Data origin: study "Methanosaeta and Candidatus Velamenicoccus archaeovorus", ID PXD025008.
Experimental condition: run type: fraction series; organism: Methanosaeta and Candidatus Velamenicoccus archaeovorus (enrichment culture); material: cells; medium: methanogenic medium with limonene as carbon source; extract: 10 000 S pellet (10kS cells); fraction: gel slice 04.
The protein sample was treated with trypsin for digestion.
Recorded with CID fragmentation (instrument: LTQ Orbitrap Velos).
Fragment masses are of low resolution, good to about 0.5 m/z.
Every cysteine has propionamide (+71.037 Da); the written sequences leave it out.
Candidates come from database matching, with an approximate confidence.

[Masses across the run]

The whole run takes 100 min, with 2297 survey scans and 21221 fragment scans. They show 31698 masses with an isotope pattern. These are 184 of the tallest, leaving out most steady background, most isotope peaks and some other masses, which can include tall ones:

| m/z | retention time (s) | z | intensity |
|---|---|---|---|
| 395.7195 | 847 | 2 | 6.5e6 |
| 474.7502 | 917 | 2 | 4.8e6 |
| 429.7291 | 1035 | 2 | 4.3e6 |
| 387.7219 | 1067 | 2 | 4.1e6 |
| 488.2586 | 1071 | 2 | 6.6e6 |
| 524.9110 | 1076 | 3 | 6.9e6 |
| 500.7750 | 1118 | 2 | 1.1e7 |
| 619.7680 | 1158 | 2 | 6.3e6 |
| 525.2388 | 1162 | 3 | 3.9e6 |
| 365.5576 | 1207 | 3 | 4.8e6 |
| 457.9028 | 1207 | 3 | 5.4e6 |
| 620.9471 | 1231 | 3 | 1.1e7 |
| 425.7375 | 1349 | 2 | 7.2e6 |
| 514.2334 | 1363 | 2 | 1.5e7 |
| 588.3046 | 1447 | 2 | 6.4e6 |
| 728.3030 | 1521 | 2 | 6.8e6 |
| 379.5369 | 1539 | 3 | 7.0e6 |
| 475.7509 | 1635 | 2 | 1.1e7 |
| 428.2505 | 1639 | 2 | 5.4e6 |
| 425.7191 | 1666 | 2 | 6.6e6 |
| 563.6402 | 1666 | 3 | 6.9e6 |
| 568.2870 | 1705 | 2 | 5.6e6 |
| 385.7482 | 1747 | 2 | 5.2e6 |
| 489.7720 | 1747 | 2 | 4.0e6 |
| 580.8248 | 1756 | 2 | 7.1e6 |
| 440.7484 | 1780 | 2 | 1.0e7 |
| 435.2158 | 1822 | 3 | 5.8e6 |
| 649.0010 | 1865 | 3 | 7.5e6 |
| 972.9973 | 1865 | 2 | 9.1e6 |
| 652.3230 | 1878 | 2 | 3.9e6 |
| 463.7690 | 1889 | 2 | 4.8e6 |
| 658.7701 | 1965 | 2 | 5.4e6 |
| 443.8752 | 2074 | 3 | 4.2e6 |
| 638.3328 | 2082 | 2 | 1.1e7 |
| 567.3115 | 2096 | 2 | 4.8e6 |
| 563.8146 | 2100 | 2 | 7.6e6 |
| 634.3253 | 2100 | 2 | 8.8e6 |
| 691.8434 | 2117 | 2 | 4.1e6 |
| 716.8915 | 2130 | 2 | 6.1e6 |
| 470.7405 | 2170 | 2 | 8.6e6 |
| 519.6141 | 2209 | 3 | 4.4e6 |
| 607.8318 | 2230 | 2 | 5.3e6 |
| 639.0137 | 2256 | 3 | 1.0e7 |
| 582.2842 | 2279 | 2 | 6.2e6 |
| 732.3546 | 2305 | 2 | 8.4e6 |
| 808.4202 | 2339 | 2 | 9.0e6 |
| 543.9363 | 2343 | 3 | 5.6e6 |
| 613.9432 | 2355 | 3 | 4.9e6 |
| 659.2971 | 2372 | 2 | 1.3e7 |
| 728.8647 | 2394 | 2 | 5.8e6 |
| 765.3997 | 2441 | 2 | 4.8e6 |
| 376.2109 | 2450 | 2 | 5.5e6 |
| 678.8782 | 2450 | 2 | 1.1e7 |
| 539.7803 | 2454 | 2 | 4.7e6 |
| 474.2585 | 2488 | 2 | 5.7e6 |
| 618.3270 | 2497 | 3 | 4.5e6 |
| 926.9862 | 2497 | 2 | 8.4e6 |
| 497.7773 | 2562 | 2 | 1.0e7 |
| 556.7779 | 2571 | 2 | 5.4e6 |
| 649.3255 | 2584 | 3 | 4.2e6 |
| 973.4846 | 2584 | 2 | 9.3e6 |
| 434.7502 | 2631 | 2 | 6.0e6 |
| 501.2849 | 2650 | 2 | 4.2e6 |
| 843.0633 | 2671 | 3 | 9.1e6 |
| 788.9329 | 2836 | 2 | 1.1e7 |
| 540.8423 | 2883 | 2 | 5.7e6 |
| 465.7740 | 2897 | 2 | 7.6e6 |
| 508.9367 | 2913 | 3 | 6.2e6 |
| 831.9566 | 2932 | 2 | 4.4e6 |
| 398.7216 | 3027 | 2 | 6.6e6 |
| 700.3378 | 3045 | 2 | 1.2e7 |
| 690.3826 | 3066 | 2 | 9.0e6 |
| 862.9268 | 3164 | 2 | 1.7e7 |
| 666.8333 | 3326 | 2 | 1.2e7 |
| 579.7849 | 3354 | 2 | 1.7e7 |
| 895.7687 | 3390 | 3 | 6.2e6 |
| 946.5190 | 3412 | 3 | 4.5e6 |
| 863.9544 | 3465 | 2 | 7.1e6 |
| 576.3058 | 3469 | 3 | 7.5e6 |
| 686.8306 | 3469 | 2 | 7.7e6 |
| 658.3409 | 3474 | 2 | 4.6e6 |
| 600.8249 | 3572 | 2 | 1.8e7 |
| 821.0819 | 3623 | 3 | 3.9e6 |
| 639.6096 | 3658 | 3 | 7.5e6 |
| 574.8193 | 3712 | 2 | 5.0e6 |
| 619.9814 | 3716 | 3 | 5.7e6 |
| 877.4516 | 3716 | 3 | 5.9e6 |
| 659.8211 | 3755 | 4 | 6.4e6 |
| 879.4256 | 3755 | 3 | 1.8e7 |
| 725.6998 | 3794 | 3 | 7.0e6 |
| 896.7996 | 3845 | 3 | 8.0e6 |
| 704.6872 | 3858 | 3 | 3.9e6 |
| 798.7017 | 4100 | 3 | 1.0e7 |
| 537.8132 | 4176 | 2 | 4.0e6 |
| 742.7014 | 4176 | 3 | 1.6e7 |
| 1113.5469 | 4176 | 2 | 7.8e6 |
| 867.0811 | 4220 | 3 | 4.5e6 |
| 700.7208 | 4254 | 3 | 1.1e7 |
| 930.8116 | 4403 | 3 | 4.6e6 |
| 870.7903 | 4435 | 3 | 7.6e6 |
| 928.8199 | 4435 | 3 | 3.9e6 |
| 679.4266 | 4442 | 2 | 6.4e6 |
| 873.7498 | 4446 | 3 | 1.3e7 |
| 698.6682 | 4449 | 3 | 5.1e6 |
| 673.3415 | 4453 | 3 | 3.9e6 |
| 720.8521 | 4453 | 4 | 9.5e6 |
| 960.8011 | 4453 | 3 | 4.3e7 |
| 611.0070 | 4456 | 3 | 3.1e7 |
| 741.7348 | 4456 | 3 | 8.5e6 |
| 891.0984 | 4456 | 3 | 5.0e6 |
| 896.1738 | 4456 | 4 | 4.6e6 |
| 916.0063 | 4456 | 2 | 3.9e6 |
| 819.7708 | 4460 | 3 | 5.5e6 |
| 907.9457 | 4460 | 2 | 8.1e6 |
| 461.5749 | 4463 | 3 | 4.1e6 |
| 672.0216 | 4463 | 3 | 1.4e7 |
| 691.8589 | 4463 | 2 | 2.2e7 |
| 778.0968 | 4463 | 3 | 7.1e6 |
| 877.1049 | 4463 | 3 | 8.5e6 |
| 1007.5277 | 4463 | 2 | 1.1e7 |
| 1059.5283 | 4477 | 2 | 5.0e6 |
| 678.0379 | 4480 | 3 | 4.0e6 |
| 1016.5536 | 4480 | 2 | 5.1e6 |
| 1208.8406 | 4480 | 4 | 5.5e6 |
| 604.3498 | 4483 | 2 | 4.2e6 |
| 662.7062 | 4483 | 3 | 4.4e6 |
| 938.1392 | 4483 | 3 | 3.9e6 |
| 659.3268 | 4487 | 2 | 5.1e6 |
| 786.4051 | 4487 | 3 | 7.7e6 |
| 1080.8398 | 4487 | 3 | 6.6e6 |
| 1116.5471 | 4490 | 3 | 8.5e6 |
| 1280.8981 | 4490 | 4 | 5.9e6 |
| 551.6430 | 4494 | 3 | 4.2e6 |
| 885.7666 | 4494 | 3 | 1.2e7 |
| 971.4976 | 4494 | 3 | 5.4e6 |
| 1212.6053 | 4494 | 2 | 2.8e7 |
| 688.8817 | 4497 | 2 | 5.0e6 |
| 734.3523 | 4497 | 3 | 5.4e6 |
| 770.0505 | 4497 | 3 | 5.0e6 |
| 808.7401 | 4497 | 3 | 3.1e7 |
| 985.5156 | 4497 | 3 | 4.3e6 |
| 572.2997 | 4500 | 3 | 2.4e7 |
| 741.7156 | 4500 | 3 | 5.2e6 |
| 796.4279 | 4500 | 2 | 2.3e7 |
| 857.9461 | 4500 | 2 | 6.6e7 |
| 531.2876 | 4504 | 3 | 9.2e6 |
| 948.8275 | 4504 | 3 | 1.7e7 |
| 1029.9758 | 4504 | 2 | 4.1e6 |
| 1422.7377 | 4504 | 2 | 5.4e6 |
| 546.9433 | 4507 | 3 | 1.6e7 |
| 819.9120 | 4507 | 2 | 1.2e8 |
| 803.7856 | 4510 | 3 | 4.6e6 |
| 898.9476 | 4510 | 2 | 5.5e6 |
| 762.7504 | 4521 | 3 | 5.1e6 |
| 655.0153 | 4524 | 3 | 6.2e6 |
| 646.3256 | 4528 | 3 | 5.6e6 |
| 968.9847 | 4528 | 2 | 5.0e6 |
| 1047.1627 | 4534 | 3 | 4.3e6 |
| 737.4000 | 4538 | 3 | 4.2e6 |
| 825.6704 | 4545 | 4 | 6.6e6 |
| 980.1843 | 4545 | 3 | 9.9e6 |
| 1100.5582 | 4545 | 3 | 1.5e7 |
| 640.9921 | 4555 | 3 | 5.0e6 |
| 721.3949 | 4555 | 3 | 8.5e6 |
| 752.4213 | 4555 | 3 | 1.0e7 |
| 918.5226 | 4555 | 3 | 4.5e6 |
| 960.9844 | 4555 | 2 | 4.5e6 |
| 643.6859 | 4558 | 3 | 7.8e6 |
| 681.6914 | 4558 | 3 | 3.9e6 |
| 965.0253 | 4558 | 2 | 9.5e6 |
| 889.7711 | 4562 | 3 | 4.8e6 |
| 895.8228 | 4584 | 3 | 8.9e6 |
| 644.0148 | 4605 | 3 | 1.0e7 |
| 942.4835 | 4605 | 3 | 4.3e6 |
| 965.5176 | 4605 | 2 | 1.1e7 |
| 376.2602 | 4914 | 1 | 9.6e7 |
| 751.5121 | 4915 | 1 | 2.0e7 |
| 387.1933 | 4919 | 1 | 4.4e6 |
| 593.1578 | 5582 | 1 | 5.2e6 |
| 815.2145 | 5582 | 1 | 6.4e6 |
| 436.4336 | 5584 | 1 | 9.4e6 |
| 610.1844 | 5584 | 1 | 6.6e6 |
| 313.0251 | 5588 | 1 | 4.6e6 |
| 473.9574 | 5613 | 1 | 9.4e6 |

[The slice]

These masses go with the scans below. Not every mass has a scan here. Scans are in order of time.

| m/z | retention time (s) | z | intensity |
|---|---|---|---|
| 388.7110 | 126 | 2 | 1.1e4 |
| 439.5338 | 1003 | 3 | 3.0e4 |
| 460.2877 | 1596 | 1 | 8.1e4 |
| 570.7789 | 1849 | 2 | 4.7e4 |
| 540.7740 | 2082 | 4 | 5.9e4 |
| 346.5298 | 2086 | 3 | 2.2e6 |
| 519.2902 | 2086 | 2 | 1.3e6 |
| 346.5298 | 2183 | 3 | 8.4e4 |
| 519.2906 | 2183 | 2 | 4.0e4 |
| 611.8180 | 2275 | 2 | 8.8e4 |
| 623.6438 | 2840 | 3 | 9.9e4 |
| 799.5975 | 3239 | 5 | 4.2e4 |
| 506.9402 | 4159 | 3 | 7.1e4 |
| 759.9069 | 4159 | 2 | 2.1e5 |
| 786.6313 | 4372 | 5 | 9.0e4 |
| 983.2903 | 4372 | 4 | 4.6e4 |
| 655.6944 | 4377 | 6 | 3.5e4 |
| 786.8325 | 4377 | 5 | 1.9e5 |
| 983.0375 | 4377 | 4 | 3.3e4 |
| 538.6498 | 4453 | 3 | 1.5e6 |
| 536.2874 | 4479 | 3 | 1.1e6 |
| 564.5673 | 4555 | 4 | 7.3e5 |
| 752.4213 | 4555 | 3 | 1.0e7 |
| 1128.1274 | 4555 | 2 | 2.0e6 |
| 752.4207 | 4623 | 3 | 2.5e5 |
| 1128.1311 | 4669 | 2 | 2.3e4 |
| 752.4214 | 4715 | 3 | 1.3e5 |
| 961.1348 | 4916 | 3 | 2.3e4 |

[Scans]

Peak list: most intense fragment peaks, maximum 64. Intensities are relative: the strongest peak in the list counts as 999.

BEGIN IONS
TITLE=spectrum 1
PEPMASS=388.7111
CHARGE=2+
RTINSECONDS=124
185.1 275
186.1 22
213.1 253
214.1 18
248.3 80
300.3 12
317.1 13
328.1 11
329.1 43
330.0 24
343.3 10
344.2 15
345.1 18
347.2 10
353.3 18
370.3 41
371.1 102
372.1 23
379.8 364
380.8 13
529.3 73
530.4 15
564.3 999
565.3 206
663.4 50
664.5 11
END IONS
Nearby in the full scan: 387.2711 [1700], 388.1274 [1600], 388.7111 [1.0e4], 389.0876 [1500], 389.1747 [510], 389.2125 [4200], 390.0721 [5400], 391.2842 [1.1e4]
Shortlist:
1. LVSNDTK [95%]
Ion assignments: a2 185.1, b2 213.1, y2 248.3, p-H2O 2+ 379.8, b5 529.3, b5 13C 530.4, y5 564.3, y5 13C 565.3, y6 663.4, y6 13C 664.5

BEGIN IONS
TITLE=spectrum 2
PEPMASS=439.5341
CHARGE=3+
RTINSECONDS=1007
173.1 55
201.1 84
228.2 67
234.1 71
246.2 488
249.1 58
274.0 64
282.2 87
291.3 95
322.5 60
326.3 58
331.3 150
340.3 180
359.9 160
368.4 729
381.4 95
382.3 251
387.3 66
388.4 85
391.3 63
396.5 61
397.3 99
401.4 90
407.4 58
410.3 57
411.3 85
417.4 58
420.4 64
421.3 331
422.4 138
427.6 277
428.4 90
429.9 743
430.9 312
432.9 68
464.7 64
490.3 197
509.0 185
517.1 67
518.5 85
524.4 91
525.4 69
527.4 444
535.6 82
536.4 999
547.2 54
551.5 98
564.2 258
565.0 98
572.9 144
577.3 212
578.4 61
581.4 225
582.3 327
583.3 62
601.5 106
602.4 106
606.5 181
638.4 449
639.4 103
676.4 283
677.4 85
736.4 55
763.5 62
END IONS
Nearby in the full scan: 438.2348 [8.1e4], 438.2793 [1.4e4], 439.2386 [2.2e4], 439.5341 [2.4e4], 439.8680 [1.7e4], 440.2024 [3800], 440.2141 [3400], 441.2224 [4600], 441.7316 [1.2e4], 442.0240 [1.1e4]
Shortlist:
1. DGQHSGPGGYDVK [99%]
Ion assignments: b2 173.1, y2-H2O 228.2, y2 246.2, b7-H2O 2+ 331.3, b7 2+ 340.3, y7 2+ 368.4, y10 2+ 509.0, y4 524.4, b11-H2O 2+ 527.4, b11 2+ 536.4, y11 2+ 572.9, y5 581.4, b6 582.3, b6 13C 583.3, y12 2+ 601.5, y6 638.4, y6 13C 639.4, b8 736.4

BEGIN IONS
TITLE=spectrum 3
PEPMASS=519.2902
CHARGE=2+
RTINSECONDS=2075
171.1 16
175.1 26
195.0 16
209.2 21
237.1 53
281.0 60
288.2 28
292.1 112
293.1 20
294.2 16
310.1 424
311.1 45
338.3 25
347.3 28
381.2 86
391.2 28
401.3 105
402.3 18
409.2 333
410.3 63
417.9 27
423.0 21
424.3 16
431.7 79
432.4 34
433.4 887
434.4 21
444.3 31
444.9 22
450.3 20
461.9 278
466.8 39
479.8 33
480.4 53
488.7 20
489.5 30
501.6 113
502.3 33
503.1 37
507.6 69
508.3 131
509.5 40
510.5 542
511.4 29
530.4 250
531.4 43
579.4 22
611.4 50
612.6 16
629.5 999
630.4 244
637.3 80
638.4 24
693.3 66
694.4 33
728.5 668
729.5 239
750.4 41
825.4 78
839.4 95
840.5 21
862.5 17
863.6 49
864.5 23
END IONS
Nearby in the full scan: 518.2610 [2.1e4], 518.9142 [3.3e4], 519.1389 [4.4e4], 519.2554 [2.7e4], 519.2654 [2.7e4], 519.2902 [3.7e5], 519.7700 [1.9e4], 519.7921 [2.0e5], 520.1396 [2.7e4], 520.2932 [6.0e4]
Shortlist:
1. DGHVVELLR [99%]
Ion assignments: y1 175.1, y2 288.2, b3-H2O 292.1, b3 310.1, a4 381.2, b4-H2O 391.2, y3 401.3, y3 13C 402.3, b4 409.2, b4 13C 410.3, y7 2+ 433.4, y8 2+ 461.9, b5 508.3, b5 13C 509.5, p-H2O 2+ 510.5, y4 530.4, y4 13C 531.4, y5-H2O 611.4, y5-H2O 13C 612.6, y5 629.5, y5 13C 630.4, b6 637.3, b6 13C 638.4, y6 728.5, y6 13C 729.5, b7 750.4, b8 863.6, b8 13C 864.5

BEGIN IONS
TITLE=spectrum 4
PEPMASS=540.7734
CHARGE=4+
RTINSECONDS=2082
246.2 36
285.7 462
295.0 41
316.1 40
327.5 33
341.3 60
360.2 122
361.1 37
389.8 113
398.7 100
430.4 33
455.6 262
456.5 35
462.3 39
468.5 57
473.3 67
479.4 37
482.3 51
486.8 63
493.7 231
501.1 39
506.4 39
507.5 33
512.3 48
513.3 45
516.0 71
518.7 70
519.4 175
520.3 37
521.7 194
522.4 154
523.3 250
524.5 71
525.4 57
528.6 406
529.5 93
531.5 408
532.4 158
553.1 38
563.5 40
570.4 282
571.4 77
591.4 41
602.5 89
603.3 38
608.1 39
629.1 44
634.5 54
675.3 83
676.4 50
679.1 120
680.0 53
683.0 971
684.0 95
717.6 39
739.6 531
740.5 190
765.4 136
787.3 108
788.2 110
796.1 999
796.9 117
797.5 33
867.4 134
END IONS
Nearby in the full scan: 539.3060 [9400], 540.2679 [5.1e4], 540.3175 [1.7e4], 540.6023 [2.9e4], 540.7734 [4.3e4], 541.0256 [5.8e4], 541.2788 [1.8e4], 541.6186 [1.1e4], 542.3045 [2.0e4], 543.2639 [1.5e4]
Shortlist:
1. RGM(+15.99)TGYNPYVHAGGIPLGQR [99%]
Ion assignments: y5 2+ 285.7, y3 360.2, b7 2+ 398.7, b12 3+ or y13 3+ 455.6, b4 462.3, y4 473.3, y14 3+ or b14 3+ 493.7, b5 519.4, b5 13C 520.3, b9 2+ 528.6, y5 570.4, y5 13C 571.4, y12 2+ 634.5, y13 2+ 683.0, b14 2+ 739.6, b15 2+ 796.1, y8 797.5

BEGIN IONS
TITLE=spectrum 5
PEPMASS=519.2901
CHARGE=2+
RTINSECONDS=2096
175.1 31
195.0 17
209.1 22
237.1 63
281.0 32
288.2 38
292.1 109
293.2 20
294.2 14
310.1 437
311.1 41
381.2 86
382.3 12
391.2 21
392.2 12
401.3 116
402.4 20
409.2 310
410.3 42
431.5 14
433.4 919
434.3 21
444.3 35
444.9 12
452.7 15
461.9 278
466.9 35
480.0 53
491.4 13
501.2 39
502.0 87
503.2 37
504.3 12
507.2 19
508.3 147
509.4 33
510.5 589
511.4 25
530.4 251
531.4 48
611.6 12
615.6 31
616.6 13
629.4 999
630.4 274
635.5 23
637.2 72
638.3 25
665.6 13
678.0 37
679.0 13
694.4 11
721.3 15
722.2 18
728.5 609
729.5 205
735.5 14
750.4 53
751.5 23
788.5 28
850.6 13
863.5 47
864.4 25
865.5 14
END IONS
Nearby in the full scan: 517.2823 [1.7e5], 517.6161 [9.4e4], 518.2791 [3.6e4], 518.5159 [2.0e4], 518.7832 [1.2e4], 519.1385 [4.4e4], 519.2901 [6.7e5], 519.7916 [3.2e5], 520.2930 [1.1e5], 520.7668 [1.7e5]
Same precursor as scan 3 and at about the same time. Shared peaks include scan 3's y1, y2, y3, y4, y5, y6, y7 2+ and y8 2+.
Shortlist:
1. DGHVVELLR [99%]
Ion assignments: y1 175.1, y2 288.2, b3-H2O 292.1, b3 310.1, a4 381.2, b4-H2O 391.2, y3 401.3, y3 13C 402.4, b4 409.2, b4 13C 410.3, y7 2+ 433.4, y8 2+ 461.9, b5 508.3, b5 13C 509.4, p-H2O 2+ 510.5, y4 530.4, y4 13C 531.4, y5 629.4, y5 13C 630.4, b6 637.2, b6 13C 638.3, y6 728.5, y6 13C 729.5, b7 750.4, b7 13C 751.5, b8 863.5, b8 13C 864.4

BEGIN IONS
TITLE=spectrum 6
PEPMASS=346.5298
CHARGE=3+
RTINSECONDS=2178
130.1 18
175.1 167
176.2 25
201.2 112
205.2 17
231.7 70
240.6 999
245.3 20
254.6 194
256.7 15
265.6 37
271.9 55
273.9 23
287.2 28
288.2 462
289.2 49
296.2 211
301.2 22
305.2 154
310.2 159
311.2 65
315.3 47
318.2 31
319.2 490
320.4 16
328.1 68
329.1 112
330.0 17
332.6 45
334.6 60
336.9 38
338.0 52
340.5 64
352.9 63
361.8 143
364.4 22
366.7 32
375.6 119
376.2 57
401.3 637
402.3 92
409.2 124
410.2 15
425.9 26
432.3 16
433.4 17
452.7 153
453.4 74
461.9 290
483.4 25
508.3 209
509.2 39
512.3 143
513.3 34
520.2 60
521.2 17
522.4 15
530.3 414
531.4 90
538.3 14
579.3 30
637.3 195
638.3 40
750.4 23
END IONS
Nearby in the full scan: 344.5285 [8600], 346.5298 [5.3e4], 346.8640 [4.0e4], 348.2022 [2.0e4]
The same neutral mass as scan 3, in a different charge state, but 2 min later. Recurring here: that scan's b5, b6, b7, y1, y2, y3, y4 and y8 2+.
Shortlist:
1. DGHVVELLR [99%]
Ion assignments: y1 175.1, y3 2+ 201.2, b5 2+ 254.6, y4 2+ 265.6, y2 288.2, b3 or b6-H2O 2+ 310.2, y5 2+ 315.3, b6 2+ 319.2, b7 2+ 375.6, y3 401.3, y3 13C 402.3, b4 409.2, b4 13C 410.2, y8-H2O 2+ 452.7, y8 2+ 461.9, b5 508.3, b5 13C 509.2, y4-H2O 512.3, y4-H2O 13C 513.3, y4 530.3, y4 13C 531.4, b6 637.3, b6 13C 638.3, b7 750.4

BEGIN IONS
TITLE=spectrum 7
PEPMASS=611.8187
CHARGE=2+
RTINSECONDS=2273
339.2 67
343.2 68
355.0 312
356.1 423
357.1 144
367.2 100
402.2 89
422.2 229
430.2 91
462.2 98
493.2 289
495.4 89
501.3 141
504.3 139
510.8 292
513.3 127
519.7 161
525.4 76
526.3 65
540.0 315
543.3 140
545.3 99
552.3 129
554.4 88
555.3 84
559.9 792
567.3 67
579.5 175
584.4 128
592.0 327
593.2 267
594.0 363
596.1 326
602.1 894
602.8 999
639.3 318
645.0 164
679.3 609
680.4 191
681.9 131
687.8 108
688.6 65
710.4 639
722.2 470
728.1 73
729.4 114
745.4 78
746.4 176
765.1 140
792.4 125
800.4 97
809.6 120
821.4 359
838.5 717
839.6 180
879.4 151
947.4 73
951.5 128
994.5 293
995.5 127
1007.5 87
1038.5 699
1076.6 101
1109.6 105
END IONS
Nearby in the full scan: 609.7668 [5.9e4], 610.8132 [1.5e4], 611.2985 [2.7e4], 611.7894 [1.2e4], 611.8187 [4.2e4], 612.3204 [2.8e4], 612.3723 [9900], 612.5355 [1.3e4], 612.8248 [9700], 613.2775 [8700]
Shortlist:
1. IASLQASFEEK [99%]
Ion assignments: y6 2+ 356.1, b4-H2O 367.2, b5-H2O 495.4, b5 513.3, y4 552.3, b6-NH3 567.3, b6 584.4, p-H2O 2+ 602.8, y5 639.3, y6 710.4, b8-H2O 800.4, y7 838.5, y7 13C 839.6, b9 947.4, y8 951.5, y9 1038.5, b10 1076.6, y10 1109.6

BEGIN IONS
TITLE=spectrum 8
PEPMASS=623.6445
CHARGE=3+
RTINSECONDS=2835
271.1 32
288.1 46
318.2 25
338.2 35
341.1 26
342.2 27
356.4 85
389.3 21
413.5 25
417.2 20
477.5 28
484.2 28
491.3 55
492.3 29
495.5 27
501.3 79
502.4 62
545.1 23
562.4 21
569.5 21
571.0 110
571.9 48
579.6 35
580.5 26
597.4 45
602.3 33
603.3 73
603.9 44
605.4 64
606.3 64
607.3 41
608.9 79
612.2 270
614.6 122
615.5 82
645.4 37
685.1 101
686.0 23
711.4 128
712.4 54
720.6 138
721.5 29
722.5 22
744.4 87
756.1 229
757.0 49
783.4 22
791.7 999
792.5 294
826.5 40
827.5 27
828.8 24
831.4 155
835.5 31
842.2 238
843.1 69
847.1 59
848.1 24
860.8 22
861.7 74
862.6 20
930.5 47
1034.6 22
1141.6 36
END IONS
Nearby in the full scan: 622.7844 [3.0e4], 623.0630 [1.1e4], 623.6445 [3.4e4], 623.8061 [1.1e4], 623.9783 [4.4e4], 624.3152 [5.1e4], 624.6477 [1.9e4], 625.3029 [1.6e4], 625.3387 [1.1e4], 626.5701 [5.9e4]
Shortlist:
1. WTAAAIDADKDPIYYR [99%]
Ion assignments: b2 288.1, y2 338.2, y5 2+ 356.4, y9 2+ or b11-H2O 2+ 571.0, y11 2+ or b13 2+ 685.1, y5 711.4, y5 13C 712.4, y12 2+ 720.6, y13 2+ 756.1, y14 2+ 791.7, y6 826.5, y6 13C 827.5, y15 2+ 842.2, b11-NH3 1141.6

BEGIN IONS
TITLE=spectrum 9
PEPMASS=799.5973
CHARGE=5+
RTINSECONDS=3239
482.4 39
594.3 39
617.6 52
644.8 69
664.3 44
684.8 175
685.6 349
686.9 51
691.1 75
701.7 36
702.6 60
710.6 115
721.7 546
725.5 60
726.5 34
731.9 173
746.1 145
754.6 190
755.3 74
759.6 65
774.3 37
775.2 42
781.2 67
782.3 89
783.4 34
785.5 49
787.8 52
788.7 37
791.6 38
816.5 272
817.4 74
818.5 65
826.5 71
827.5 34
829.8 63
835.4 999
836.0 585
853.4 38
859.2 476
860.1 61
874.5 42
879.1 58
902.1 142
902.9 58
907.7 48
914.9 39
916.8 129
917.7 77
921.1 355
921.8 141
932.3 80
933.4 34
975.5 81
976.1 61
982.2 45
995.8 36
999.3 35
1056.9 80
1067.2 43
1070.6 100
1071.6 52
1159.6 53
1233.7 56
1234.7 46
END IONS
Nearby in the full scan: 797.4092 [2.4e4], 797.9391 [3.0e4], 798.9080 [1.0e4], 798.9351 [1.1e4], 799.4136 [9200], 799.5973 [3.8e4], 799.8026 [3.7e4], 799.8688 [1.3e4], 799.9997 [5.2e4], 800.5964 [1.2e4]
Shortlist:
1. VGIVLDQTPFYGEAGGQVGDTGEIRNEGVHGYVSDTKK at M+1 [65%]
2. VGIVLDQTPFYGEAGGQVGDTGEIRN(+0.98)EGVHGYVSDTKK [20%]
Ion assignments under the best match: b5 482.4, b13 2+ 710.6, y20 3+ 721.7, b7 725.5, b7 13C 726.5, b14 2+ 746.1, y21 3+ 754.6, y23 3+ 816.5, b8 826.5, b8 13C 827.5, y24 3+ 835.4, y25 3+ 859.2, y26 3+ 902.1, y16 2+ or b18 2+ 916.8, y27 3+ 921.1, y28 3+ 975.5, y30 3+ 1056.9, b10 1070.6, b10 13C 1071.6, b11 1233.7, b11 13C 1234.7

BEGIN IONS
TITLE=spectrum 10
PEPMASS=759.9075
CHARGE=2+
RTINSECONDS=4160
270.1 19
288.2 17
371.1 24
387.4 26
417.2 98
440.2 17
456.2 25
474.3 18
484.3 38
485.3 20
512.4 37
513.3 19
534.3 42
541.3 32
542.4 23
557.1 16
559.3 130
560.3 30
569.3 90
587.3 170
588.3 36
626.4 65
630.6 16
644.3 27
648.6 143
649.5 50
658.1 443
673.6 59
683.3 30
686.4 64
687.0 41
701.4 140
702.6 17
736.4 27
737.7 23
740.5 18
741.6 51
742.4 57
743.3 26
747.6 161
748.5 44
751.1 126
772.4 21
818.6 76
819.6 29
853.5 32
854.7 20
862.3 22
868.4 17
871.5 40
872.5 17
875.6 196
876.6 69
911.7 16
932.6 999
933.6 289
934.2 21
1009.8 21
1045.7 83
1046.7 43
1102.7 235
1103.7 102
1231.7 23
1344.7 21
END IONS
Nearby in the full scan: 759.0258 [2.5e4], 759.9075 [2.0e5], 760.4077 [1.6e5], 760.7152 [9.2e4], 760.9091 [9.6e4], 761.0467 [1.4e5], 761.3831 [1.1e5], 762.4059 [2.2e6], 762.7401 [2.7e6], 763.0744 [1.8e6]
Shortlist:
1. FGPDGIGGAVNFVLR [99%]
Ion assignments: y2 288.2, y3 387.4, b4 417.2, b5-H2O 456.2, b5 474.3, y4 534.3, a6 559.3, b6-H2O 569.3, b6 587.3, b6 13C 588.3, b7-H2O 626.4, b7 644.3, y5 648.6, y5 13C 649.5, y13 2+ 658.1, b8-H2O 683.3, y14 2+ 686.4, b8 701.4, y6 747.6, y6 13C 748.5, p-H2O 2+ 751.1, b9 772.4, y7 818.6, y7 13C 819.6, b10-H2O 853.5, b10-H2O 13C 854.7, b10 871.5, b10 13C 872.5, y8 875.6, y8 13C 876.6, y9 932.6, y9 13C 933.6, y10 1045.7, y10 13C 1046.7, y11 1102.7, y11 13C 1103.7, b13 1231.7, b14 1344.7

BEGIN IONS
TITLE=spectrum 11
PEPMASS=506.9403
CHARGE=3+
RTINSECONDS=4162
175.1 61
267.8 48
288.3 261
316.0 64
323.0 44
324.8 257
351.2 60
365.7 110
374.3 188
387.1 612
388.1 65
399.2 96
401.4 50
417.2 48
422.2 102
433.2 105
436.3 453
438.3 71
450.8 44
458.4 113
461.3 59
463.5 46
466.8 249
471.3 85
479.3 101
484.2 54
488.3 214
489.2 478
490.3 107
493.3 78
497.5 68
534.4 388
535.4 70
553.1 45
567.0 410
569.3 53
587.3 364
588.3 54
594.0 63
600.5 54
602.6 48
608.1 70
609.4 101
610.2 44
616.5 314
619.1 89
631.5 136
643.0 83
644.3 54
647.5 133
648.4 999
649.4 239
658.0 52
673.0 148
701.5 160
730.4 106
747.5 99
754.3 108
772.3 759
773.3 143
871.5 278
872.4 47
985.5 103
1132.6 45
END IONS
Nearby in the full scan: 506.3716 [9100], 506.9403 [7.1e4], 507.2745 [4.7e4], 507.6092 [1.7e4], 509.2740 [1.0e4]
The same neutral mass as scan 10, at another charge and at about the same time. Shared peaks include scan 10's b8, b9, b10, y2, y4, y5, y6 and y13 2+.
Shortlist:
1. FGPDGIGGAVNFVLR [99%]
Ion assignments: y1 175.1, y4 2+ 267.8, y2 288.3, y5 2+ 324.8, b8 2+ 351.2, y6 2+ 374.3, b9 2+ 387.1, b4-H2O 399.2, b4 417.2, b10 2+ 436.3, y8 2+ 438.3, y9 2+ 466.8, b11 2+ 493.3, y4 534.4, y4 13C 535.4, b12 2+ 567.0, b6-H2O 569.3, b6 587.3, b6 13C 588.3, y12-H2O 2+ 600.5, y12 2+ 609.4, b13 2+ 616.5, b7 644.3, y5 648.4, y5 13C 649.4, y13 2+ 658.0, b14 2+ 673.0, b8 701.5, y6-NH3 730.4, y6 747.5, b9 772.3, b9 13C 773.3, b10 871.5, b10 13C 872.4, b11 985.5, b12 1132.6

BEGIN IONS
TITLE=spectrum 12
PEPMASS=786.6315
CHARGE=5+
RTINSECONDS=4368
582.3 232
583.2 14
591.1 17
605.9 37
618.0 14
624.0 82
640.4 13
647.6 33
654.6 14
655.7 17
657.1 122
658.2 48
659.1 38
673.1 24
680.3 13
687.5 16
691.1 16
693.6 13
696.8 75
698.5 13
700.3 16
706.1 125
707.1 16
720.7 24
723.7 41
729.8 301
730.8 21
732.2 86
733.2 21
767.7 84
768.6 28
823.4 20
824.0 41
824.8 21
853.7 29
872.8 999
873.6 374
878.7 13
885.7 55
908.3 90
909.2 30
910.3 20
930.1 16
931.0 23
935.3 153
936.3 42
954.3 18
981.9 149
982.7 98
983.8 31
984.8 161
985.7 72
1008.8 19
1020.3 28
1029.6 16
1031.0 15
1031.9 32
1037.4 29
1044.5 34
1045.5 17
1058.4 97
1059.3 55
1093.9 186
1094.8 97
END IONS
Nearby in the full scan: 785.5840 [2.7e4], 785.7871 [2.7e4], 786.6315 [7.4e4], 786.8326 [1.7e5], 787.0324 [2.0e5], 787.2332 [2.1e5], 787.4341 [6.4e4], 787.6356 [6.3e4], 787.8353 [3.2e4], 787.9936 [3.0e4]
Shortlist:
1. LKETLLGDSLADEKQQVVFAPIAFPEPVFSSSIKPK [90%]
Ion assignments: b18 3+ 657.1, b19 3+ 706.1, b20 3+ 729.8, y13 2+ 732.2, y14 2+ 767.7, y17 2+ 908.3, b17 2+ 935.3, y18 2+ 981.9, b18 2+ 984.8, b19 2+ 1058.4, b20 2+ 1093.9

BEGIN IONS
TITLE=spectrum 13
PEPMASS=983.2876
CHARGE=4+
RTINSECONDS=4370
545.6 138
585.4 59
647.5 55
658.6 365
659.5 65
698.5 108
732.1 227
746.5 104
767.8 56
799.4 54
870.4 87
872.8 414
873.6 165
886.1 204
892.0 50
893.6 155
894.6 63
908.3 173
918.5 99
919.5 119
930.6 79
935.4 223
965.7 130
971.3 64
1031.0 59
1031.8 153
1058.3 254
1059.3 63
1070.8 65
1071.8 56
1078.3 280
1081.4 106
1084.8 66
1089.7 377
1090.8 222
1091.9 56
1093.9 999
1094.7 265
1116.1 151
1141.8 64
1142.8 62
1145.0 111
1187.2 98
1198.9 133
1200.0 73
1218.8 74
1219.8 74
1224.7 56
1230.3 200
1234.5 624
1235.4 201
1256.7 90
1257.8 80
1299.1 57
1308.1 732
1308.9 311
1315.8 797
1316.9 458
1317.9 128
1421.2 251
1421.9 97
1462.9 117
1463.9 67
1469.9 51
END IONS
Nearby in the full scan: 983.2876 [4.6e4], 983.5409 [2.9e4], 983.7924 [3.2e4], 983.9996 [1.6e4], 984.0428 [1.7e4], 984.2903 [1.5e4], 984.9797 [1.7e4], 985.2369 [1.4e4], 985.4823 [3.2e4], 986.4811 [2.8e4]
Shortlist:
1. LKETLLGDSLADEKQQ(+0.98)VVFAPIAFPEPVFSSSIKPK [50%]
2. LKETLLGDSLADEKQ(+0.98)QVVFAPIAFPEPVFSSSIKPK [35%]
3. LKETLLGDSLADEKQQVVFAPIAFPEPVFSSSIKPK at M+1 [10%]
Ion assignments under the best match: y10 2+ 545.6, b5 585.4, y12 2+ 658.6, b6 698.5, y13 2+ 732.1, y7 746.5, y14 2+ 767.8, b8 870.4, b24 3+ or y16 2+ 872.8, b16 2+ 886.1, y8 893.6, y8 13C 894.6, y17 2+ 908.3, y25 3+ 930.6, y19 2+ 1031.0, b10 1070.8, b10 13C 1071.8, y30 3+ 1078.3, y10 1089.7, y10 13C 1090.8, b20 2+ 1093.9, y31 3+ 1116.1, b11 1141.8, y21 2+ 1145.0, b33 3+ 1187.2, y11 1218.8, b23 2+ 1234.5, b12 1256.7, b12 13C 1257.8, b24 2+ 1308.1, y12 1315.8, y12 13C 1316.9, b26 2+ 1421.2, y13 1462.9, y13 13C 1463.9, b27 2+ 1469.9

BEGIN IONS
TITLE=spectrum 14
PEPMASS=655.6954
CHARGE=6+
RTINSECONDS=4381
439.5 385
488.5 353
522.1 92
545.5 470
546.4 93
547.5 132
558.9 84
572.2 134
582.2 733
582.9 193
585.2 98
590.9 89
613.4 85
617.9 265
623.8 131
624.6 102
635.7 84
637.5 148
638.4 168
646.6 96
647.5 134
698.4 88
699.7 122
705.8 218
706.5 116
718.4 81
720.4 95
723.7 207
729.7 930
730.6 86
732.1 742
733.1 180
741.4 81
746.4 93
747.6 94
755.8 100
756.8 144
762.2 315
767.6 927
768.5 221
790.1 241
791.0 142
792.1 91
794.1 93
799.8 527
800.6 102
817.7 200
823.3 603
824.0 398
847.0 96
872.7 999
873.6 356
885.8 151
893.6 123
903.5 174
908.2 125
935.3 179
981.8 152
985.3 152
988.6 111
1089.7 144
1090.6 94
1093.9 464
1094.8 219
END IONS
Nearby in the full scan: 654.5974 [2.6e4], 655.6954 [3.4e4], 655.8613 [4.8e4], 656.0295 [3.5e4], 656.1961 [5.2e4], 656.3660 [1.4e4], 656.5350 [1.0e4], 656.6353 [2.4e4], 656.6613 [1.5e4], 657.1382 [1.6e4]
The same neutral mass as scan 12, at another charge and at about the same time. Shared peaks include scan 12's b17 2+, b20 2+, b20 3+, y13 2+, y14 2+ and y18 2+.
Shortlist:
1. LKETLLGDSLADEKQQVVFAPIAFPEPVFSSSIKPK [99%]
Ion assignments: y10 2+ 545.5, y5 572.2, b5 585.2, b6 698.4, b20 3+ 729.7, y13 2+ 732.1, y7 746.4, y14 2+ 767.6, b22 3+ 799.8, b23 3+ 823.3, y15 2+ 824.0, y8 893.6, b17 2+ 935.3, y18 2+ 981.8, y10 1089.7, y10 13C 1090.6, b20 2+ 1093.9

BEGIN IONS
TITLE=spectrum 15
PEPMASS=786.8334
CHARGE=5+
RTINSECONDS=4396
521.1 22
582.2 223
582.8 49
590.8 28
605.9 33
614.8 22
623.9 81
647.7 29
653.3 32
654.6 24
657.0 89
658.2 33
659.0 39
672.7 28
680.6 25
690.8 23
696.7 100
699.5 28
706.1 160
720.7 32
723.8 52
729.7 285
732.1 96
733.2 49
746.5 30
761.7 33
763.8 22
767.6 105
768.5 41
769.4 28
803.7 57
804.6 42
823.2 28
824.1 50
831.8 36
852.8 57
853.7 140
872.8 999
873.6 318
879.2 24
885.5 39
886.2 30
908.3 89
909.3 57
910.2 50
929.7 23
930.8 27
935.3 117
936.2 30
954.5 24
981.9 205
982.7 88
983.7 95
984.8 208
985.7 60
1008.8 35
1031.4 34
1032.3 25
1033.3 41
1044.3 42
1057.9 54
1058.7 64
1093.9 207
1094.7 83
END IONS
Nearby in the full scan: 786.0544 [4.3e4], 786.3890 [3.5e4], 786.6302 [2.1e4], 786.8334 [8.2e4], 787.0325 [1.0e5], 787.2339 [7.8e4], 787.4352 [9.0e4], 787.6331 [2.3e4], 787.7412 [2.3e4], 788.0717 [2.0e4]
Shortlist:
1. LKETLLGDSLADEKQQVVFAPIAFPEPVFSSSIKPK at M+1 [90%]
Ion assignments: b18 3+ 657.0, b19 3+ 706.1, b20 3+ 729.7, y13 2+ 732.1, y7 746.5, y14 2+ 767.6, y16 2+ 872.8, y17 2+ 908.3, b17 2+ 935.3, y18 2+ 981.9, b18 2+ 984.8, b20 2+ 1093.9

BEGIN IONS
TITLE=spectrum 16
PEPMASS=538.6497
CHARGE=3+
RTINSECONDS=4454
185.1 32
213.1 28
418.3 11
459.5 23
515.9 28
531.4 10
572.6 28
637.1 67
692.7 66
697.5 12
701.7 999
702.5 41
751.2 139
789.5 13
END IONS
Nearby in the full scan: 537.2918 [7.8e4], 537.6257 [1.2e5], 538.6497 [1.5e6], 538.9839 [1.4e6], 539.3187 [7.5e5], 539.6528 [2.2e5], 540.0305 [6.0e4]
Shortlist:
1. LVEEIIKEELSALK [99%]
Ion assignments: a2 185.1, b2 213.1, y4 418.3, y8 2+ 459.5, y9 2+ 515.9, y5 531.4, y10 2+ 572.6, y11 2+ 637.1, y12-H2O 2+ 692.7, b6 697.5, y12 2+ 701.7, y13 2+ 751.2, y7 789.5

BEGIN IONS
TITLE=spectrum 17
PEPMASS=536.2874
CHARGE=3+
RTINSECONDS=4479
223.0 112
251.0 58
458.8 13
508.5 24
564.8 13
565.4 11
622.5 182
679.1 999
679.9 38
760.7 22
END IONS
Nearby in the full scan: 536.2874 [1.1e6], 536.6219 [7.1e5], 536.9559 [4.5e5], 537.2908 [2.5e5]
Shortlist:
1. SYLDLVGFVSHELK [90%]
Ion assignments: a2 223.0, b2 251.0, y11 2+ 622.5, y12 2+ 679.1, y13 2+ 760.7

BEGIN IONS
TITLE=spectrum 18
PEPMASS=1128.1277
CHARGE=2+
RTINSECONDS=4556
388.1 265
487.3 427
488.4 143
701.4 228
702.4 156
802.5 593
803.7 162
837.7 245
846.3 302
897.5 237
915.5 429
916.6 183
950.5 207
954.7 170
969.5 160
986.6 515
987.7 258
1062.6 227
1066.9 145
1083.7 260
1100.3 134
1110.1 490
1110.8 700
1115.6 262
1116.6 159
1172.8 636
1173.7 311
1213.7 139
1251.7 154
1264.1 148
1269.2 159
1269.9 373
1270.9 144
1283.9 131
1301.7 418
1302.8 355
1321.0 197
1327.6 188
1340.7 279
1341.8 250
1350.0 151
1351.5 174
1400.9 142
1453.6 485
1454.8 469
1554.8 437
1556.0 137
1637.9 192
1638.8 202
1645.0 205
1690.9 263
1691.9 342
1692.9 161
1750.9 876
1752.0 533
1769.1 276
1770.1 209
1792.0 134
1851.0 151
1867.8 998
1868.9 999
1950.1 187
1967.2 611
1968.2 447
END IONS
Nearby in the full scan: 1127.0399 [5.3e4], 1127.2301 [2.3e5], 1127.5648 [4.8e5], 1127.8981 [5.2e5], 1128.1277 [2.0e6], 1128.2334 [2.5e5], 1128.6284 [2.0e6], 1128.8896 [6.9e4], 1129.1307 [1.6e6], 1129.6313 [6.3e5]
Shortlist:
1. SLLIIAEDVEGEALTTLVVNR [99%]
Ion assignments: y3 388.1, y4 487.3, y4 13C 488.4, y6 701.4, y7 802.5, y7 13C 803.7, y8-H2O 897.5, y8 915.5, y8 13C 916.6, b9 954.7, y9-NH3 969.5, y9 986.6, y9 13C 987.7, b10 1083.7, y10 1115.6, y10 13C 1116.6, y11 1172.8, y11 13C 1173.7, b12-H2O 1251.7, b12 1269.9, b12 13C 1270.9, y12 1301.7, y12 13C 1302.8, b13 1340.7, b13 13C 1341.8, y13 1400.9, b14 1453.6, b14 13C 1454.8, b15 1554.8, b16-H2O 1637.9, b16-H2O 13C 1638.8, y15 1645.0, b17-H2O 1750.9, b17-H2O 13C 1752.0, b17 1769.1, b17 13C 1770.1, b18 1867.8, b18 13C 1868.9, b19 1967.2, b19 13C 1968.2

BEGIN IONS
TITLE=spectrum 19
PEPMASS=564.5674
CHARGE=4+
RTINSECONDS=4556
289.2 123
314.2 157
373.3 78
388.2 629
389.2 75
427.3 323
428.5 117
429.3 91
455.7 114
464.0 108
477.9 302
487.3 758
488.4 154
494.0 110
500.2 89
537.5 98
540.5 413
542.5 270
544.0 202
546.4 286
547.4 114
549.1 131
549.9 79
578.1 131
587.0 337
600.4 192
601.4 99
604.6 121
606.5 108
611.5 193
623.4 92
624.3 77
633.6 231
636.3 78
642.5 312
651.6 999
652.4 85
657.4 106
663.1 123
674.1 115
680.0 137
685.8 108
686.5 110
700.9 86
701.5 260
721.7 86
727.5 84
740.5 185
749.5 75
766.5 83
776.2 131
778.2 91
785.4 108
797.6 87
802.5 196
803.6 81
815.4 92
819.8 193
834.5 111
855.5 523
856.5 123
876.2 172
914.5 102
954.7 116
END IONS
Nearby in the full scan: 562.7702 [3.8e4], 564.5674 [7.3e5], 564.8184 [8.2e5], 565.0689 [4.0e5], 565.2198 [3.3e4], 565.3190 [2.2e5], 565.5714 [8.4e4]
Same neutral mass as scan 18, at another charge and at about the same time. The peaks in common include that scan's y3, y4, y6 and y7.
Shortlist:
1. SLLIIAEDVEGEALTTLVVNR [99%]
Ion assignments: y2 289.2, b3 314.2, y3 388.2, y3 13C 389.2, b4 427.3, b9 2+ 477.9, y4 487.3, y4 13C 488.4, y9 2+ 494.0, b5 540.5, b10 2+ 542.5, y11 2+ 587.0, y5 600.4, y5 13C 601.4, b6 611.5, y12 2+ 651.6, y13 2+ 700.9, y6 701.5, b14 2+ 727.5, b7 740.5, y14-H2O 2+ 749.5, b15 2+ 778.2, y7 802.5, y7 13C 803.6, b8 855.5, b8 13C 856.5, b17-H2O 2+ 876.2

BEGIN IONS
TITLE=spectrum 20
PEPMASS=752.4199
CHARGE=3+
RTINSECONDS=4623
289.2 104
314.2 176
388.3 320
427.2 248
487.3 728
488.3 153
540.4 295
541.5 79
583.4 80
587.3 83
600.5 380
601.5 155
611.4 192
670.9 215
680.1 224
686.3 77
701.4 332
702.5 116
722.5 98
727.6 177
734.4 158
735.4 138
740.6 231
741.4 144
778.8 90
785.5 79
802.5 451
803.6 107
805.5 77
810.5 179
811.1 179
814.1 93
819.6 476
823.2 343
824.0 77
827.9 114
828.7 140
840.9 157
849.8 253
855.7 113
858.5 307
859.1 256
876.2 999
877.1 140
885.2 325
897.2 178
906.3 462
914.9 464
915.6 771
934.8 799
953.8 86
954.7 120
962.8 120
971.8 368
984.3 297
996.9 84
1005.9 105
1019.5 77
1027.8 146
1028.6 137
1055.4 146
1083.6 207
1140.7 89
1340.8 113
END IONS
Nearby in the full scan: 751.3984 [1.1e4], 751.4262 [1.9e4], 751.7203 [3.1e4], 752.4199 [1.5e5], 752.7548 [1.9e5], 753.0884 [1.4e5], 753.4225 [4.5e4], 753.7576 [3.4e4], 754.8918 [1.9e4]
The same neutral mass as scan 19, at another charge. Shared peaks include scan 19's b14 2+, y2, y3, y4, y5, y6, y7 and y11 2+.
Shortlist:
1. SLLIIAEDVEGEALTTLVVNR [99%]
Ion assignments: y2 289.2, b3 314.2, y3 388.3, b4 427.2, y4 487.3, y4 13C 488.3, b5 540.4, b5 13C 541.5, y11 2+ 587.3, y5 600.5, y5 13C 601.5, b6 611.4, b13 2+ 670.9, y6 701.4, y6 13C 702.5, b7-H2O 722.5, b14 2+ 727.6, b7 740.6, b7 13C 741.4, y7-NH3 785.5, y7 802.5, y7 13C 803.6, y15-H2O 2+ 814.1, b16-H2O 2+ 819.6, y15 2+ 823.2, b16 2+ 828.7, y16 2+ 858.5, b17-H2O 2+ 876.2, b17 2+ 885.2, y17 2+ 914.9, y8 915.6, b18 2+ 934.8, b9 954.7, y18 2+ 971.8, b19 2+ 984.3, b10 1083.6, b11 1140.7, b13 1340.8

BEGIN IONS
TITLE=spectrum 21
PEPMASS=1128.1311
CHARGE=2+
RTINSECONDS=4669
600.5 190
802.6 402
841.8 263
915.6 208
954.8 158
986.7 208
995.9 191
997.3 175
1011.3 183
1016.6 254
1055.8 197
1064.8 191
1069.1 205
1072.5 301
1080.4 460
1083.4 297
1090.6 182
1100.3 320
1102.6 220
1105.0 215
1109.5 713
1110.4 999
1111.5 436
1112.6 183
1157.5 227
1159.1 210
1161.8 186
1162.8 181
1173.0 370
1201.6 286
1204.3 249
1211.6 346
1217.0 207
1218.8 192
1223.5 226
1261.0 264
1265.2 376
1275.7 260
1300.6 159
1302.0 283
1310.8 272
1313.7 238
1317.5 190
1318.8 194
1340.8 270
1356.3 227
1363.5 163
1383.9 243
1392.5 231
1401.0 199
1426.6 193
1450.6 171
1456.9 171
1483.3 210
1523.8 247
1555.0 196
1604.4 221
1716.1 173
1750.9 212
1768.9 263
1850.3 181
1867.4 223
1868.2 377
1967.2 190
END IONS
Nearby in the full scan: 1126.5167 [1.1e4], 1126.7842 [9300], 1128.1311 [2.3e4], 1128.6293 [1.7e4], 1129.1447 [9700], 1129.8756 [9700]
The same precursor as scan 18, but 2 min later. Recurring here: scan 18's b18, b19, y7, y8, y9, y11, y12 and y13.
Shortlist:
1. SLLIIAEDVEGEALTTLVVNR [99%]
Ion assignments: y5 600.5, y7 802.6, y8 915.6, b9 954.8, y9 986.7, y11 1173.0, y12 1302.0, b13 1340.8, y13-NH3 1383.9, y13 1401.0, b15 1555.0, y16 1716.1, b17-H2O 1750.9, b17 1768.9, b18 1868.2, b19 1967.2

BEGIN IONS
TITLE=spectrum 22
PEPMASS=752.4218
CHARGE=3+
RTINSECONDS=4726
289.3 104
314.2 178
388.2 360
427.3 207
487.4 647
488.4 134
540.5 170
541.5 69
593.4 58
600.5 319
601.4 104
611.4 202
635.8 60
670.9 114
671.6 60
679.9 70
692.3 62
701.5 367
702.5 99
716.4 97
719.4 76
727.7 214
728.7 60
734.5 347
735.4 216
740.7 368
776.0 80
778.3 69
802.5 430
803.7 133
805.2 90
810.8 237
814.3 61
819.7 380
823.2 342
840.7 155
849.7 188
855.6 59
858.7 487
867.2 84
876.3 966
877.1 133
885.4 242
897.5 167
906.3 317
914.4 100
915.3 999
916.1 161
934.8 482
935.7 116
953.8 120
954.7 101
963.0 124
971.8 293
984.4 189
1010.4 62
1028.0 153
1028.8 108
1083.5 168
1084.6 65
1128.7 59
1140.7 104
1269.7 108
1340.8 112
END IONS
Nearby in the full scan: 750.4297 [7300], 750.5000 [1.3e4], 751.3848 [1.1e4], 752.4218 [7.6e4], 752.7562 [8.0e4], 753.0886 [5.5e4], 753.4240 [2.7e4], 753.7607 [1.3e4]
Same neutral mass as scan 18, at another charge, but 3 min later. Recurring here: that scan's b10, b12, b13, y3, y4, y6 and y7.
Shortlist:
1. SLLIIAEDVEGEALTTLVVNR [99%]
Ion assignments: y2 289.3, b3 314.2, y3 388.2, b4 427.3, y4 487.4, y4 13C 488.4, b5 540.5, b5 13C 541.5, b6-H2O 593.4, y5 600.5, y5 13C 601.4, b6 611.4, b13 2+ 670.9, y6 701.5, y6 13C 702.5, b14 2+ 727.7, b15 2+ 778.3, y7 802.5, y7 13C 803.7, b16-H2O 2+ 819.7, y15 2+ 823.2, b8 855.6, y16 2+ 858.7, b17 2+ 885.4, y17 2+ 915.3, b18 2+ 934.8, y18 2+ 971.8, b19 2+ 984.4, y19 2+ 1028.0, b10 1083.5, b11 1140.7, b12 1269.7, b13 1340.8

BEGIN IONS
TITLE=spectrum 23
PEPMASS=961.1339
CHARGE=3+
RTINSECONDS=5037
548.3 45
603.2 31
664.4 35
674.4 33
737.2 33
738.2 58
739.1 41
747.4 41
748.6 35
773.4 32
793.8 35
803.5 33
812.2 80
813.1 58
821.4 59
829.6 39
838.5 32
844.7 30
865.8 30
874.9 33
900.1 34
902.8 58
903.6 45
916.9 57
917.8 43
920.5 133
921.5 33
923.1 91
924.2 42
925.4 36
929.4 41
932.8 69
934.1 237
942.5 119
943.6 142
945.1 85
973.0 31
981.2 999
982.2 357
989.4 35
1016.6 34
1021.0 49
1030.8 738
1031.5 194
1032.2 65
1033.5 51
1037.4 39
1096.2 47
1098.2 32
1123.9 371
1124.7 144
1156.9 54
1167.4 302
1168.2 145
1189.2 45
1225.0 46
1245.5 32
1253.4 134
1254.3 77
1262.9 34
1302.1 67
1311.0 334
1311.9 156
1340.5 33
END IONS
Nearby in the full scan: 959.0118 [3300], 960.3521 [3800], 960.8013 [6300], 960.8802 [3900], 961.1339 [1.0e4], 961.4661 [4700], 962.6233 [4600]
Shortlist: no peptide assigned

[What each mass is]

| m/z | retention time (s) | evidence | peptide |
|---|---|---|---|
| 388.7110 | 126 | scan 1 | LVSNDTK |
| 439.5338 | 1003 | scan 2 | DGQHSGPGGYDVK |
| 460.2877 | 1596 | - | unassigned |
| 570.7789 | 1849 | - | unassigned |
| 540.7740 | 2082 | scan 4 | RGM(+15.99)TGYNPYVHAGGIPLGQR |
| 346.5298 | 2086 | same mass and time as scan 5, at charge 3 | DGHVVELLR |
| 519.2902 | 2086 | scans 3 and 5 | DGHVVELLR |
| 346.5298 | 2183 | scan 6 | DGHVVELLR |
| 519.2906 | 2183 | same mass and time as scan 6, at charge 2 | DGHVVELLR |
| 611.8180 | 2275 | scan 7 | IASLQASFEEK |
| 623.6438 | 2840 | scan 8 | WTAAAIDADKDPIYYR |
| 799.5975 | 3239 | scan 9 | VGIVLDQTPFYGEAGGQVGDTGEIRNEGVHGYVSDTKK at M+1 (uncertain) |
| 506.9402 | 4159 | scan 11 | FGPDGIGGAVNFVLR |
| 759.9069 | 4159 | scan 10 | FGPDGIGGAVNFVLR |
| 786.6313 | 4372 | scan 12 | LKETLLGDSLADEKQQVVFAPIAFPEPVFSSSIKPK |
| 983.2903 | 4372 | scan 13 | LKETLLGDSLADEKQQ(+0.98)VVFAPIAFPEPVFSSSIKPK (modification uncertain) |
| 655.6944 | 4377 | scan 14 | LKETLLGDSLADEKQQVVFAPIAFPEPVFSSSIKPK |
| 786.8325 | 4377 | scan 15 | LKETLLGDSLADEKQQVVFAPIAFPEPVFSSSIKPK at M+1 |
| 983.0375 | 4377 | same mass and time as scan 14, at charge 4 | LKETLLGDSLADEKQQVVFAPIAFPEPVFSSSIKPK |
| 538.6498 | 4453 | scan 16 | LVEEIIKEELSALK |
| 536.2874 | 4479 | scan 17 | SYLDLVGFVSHELK |
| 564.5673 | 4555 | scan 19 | SLLIIAEDVEGEALTTLVVNR |
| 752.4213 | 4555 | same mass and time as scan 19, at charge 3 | SLLIIAEDVEGEALTTLVVNR |
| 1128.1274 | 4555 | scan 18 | SLLIIAEDVEGEALTTLVVNR |
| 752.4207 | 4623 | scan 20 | SLLIIAEDVEGEALTTLVVNR |
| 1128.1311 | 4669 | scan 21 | SLLIIAEDVEGEALTTLVVNR |
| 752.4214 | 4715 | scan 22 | SLLIIAEDVEGEALTTLVVNR |
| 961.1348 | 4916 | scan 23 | unassigned |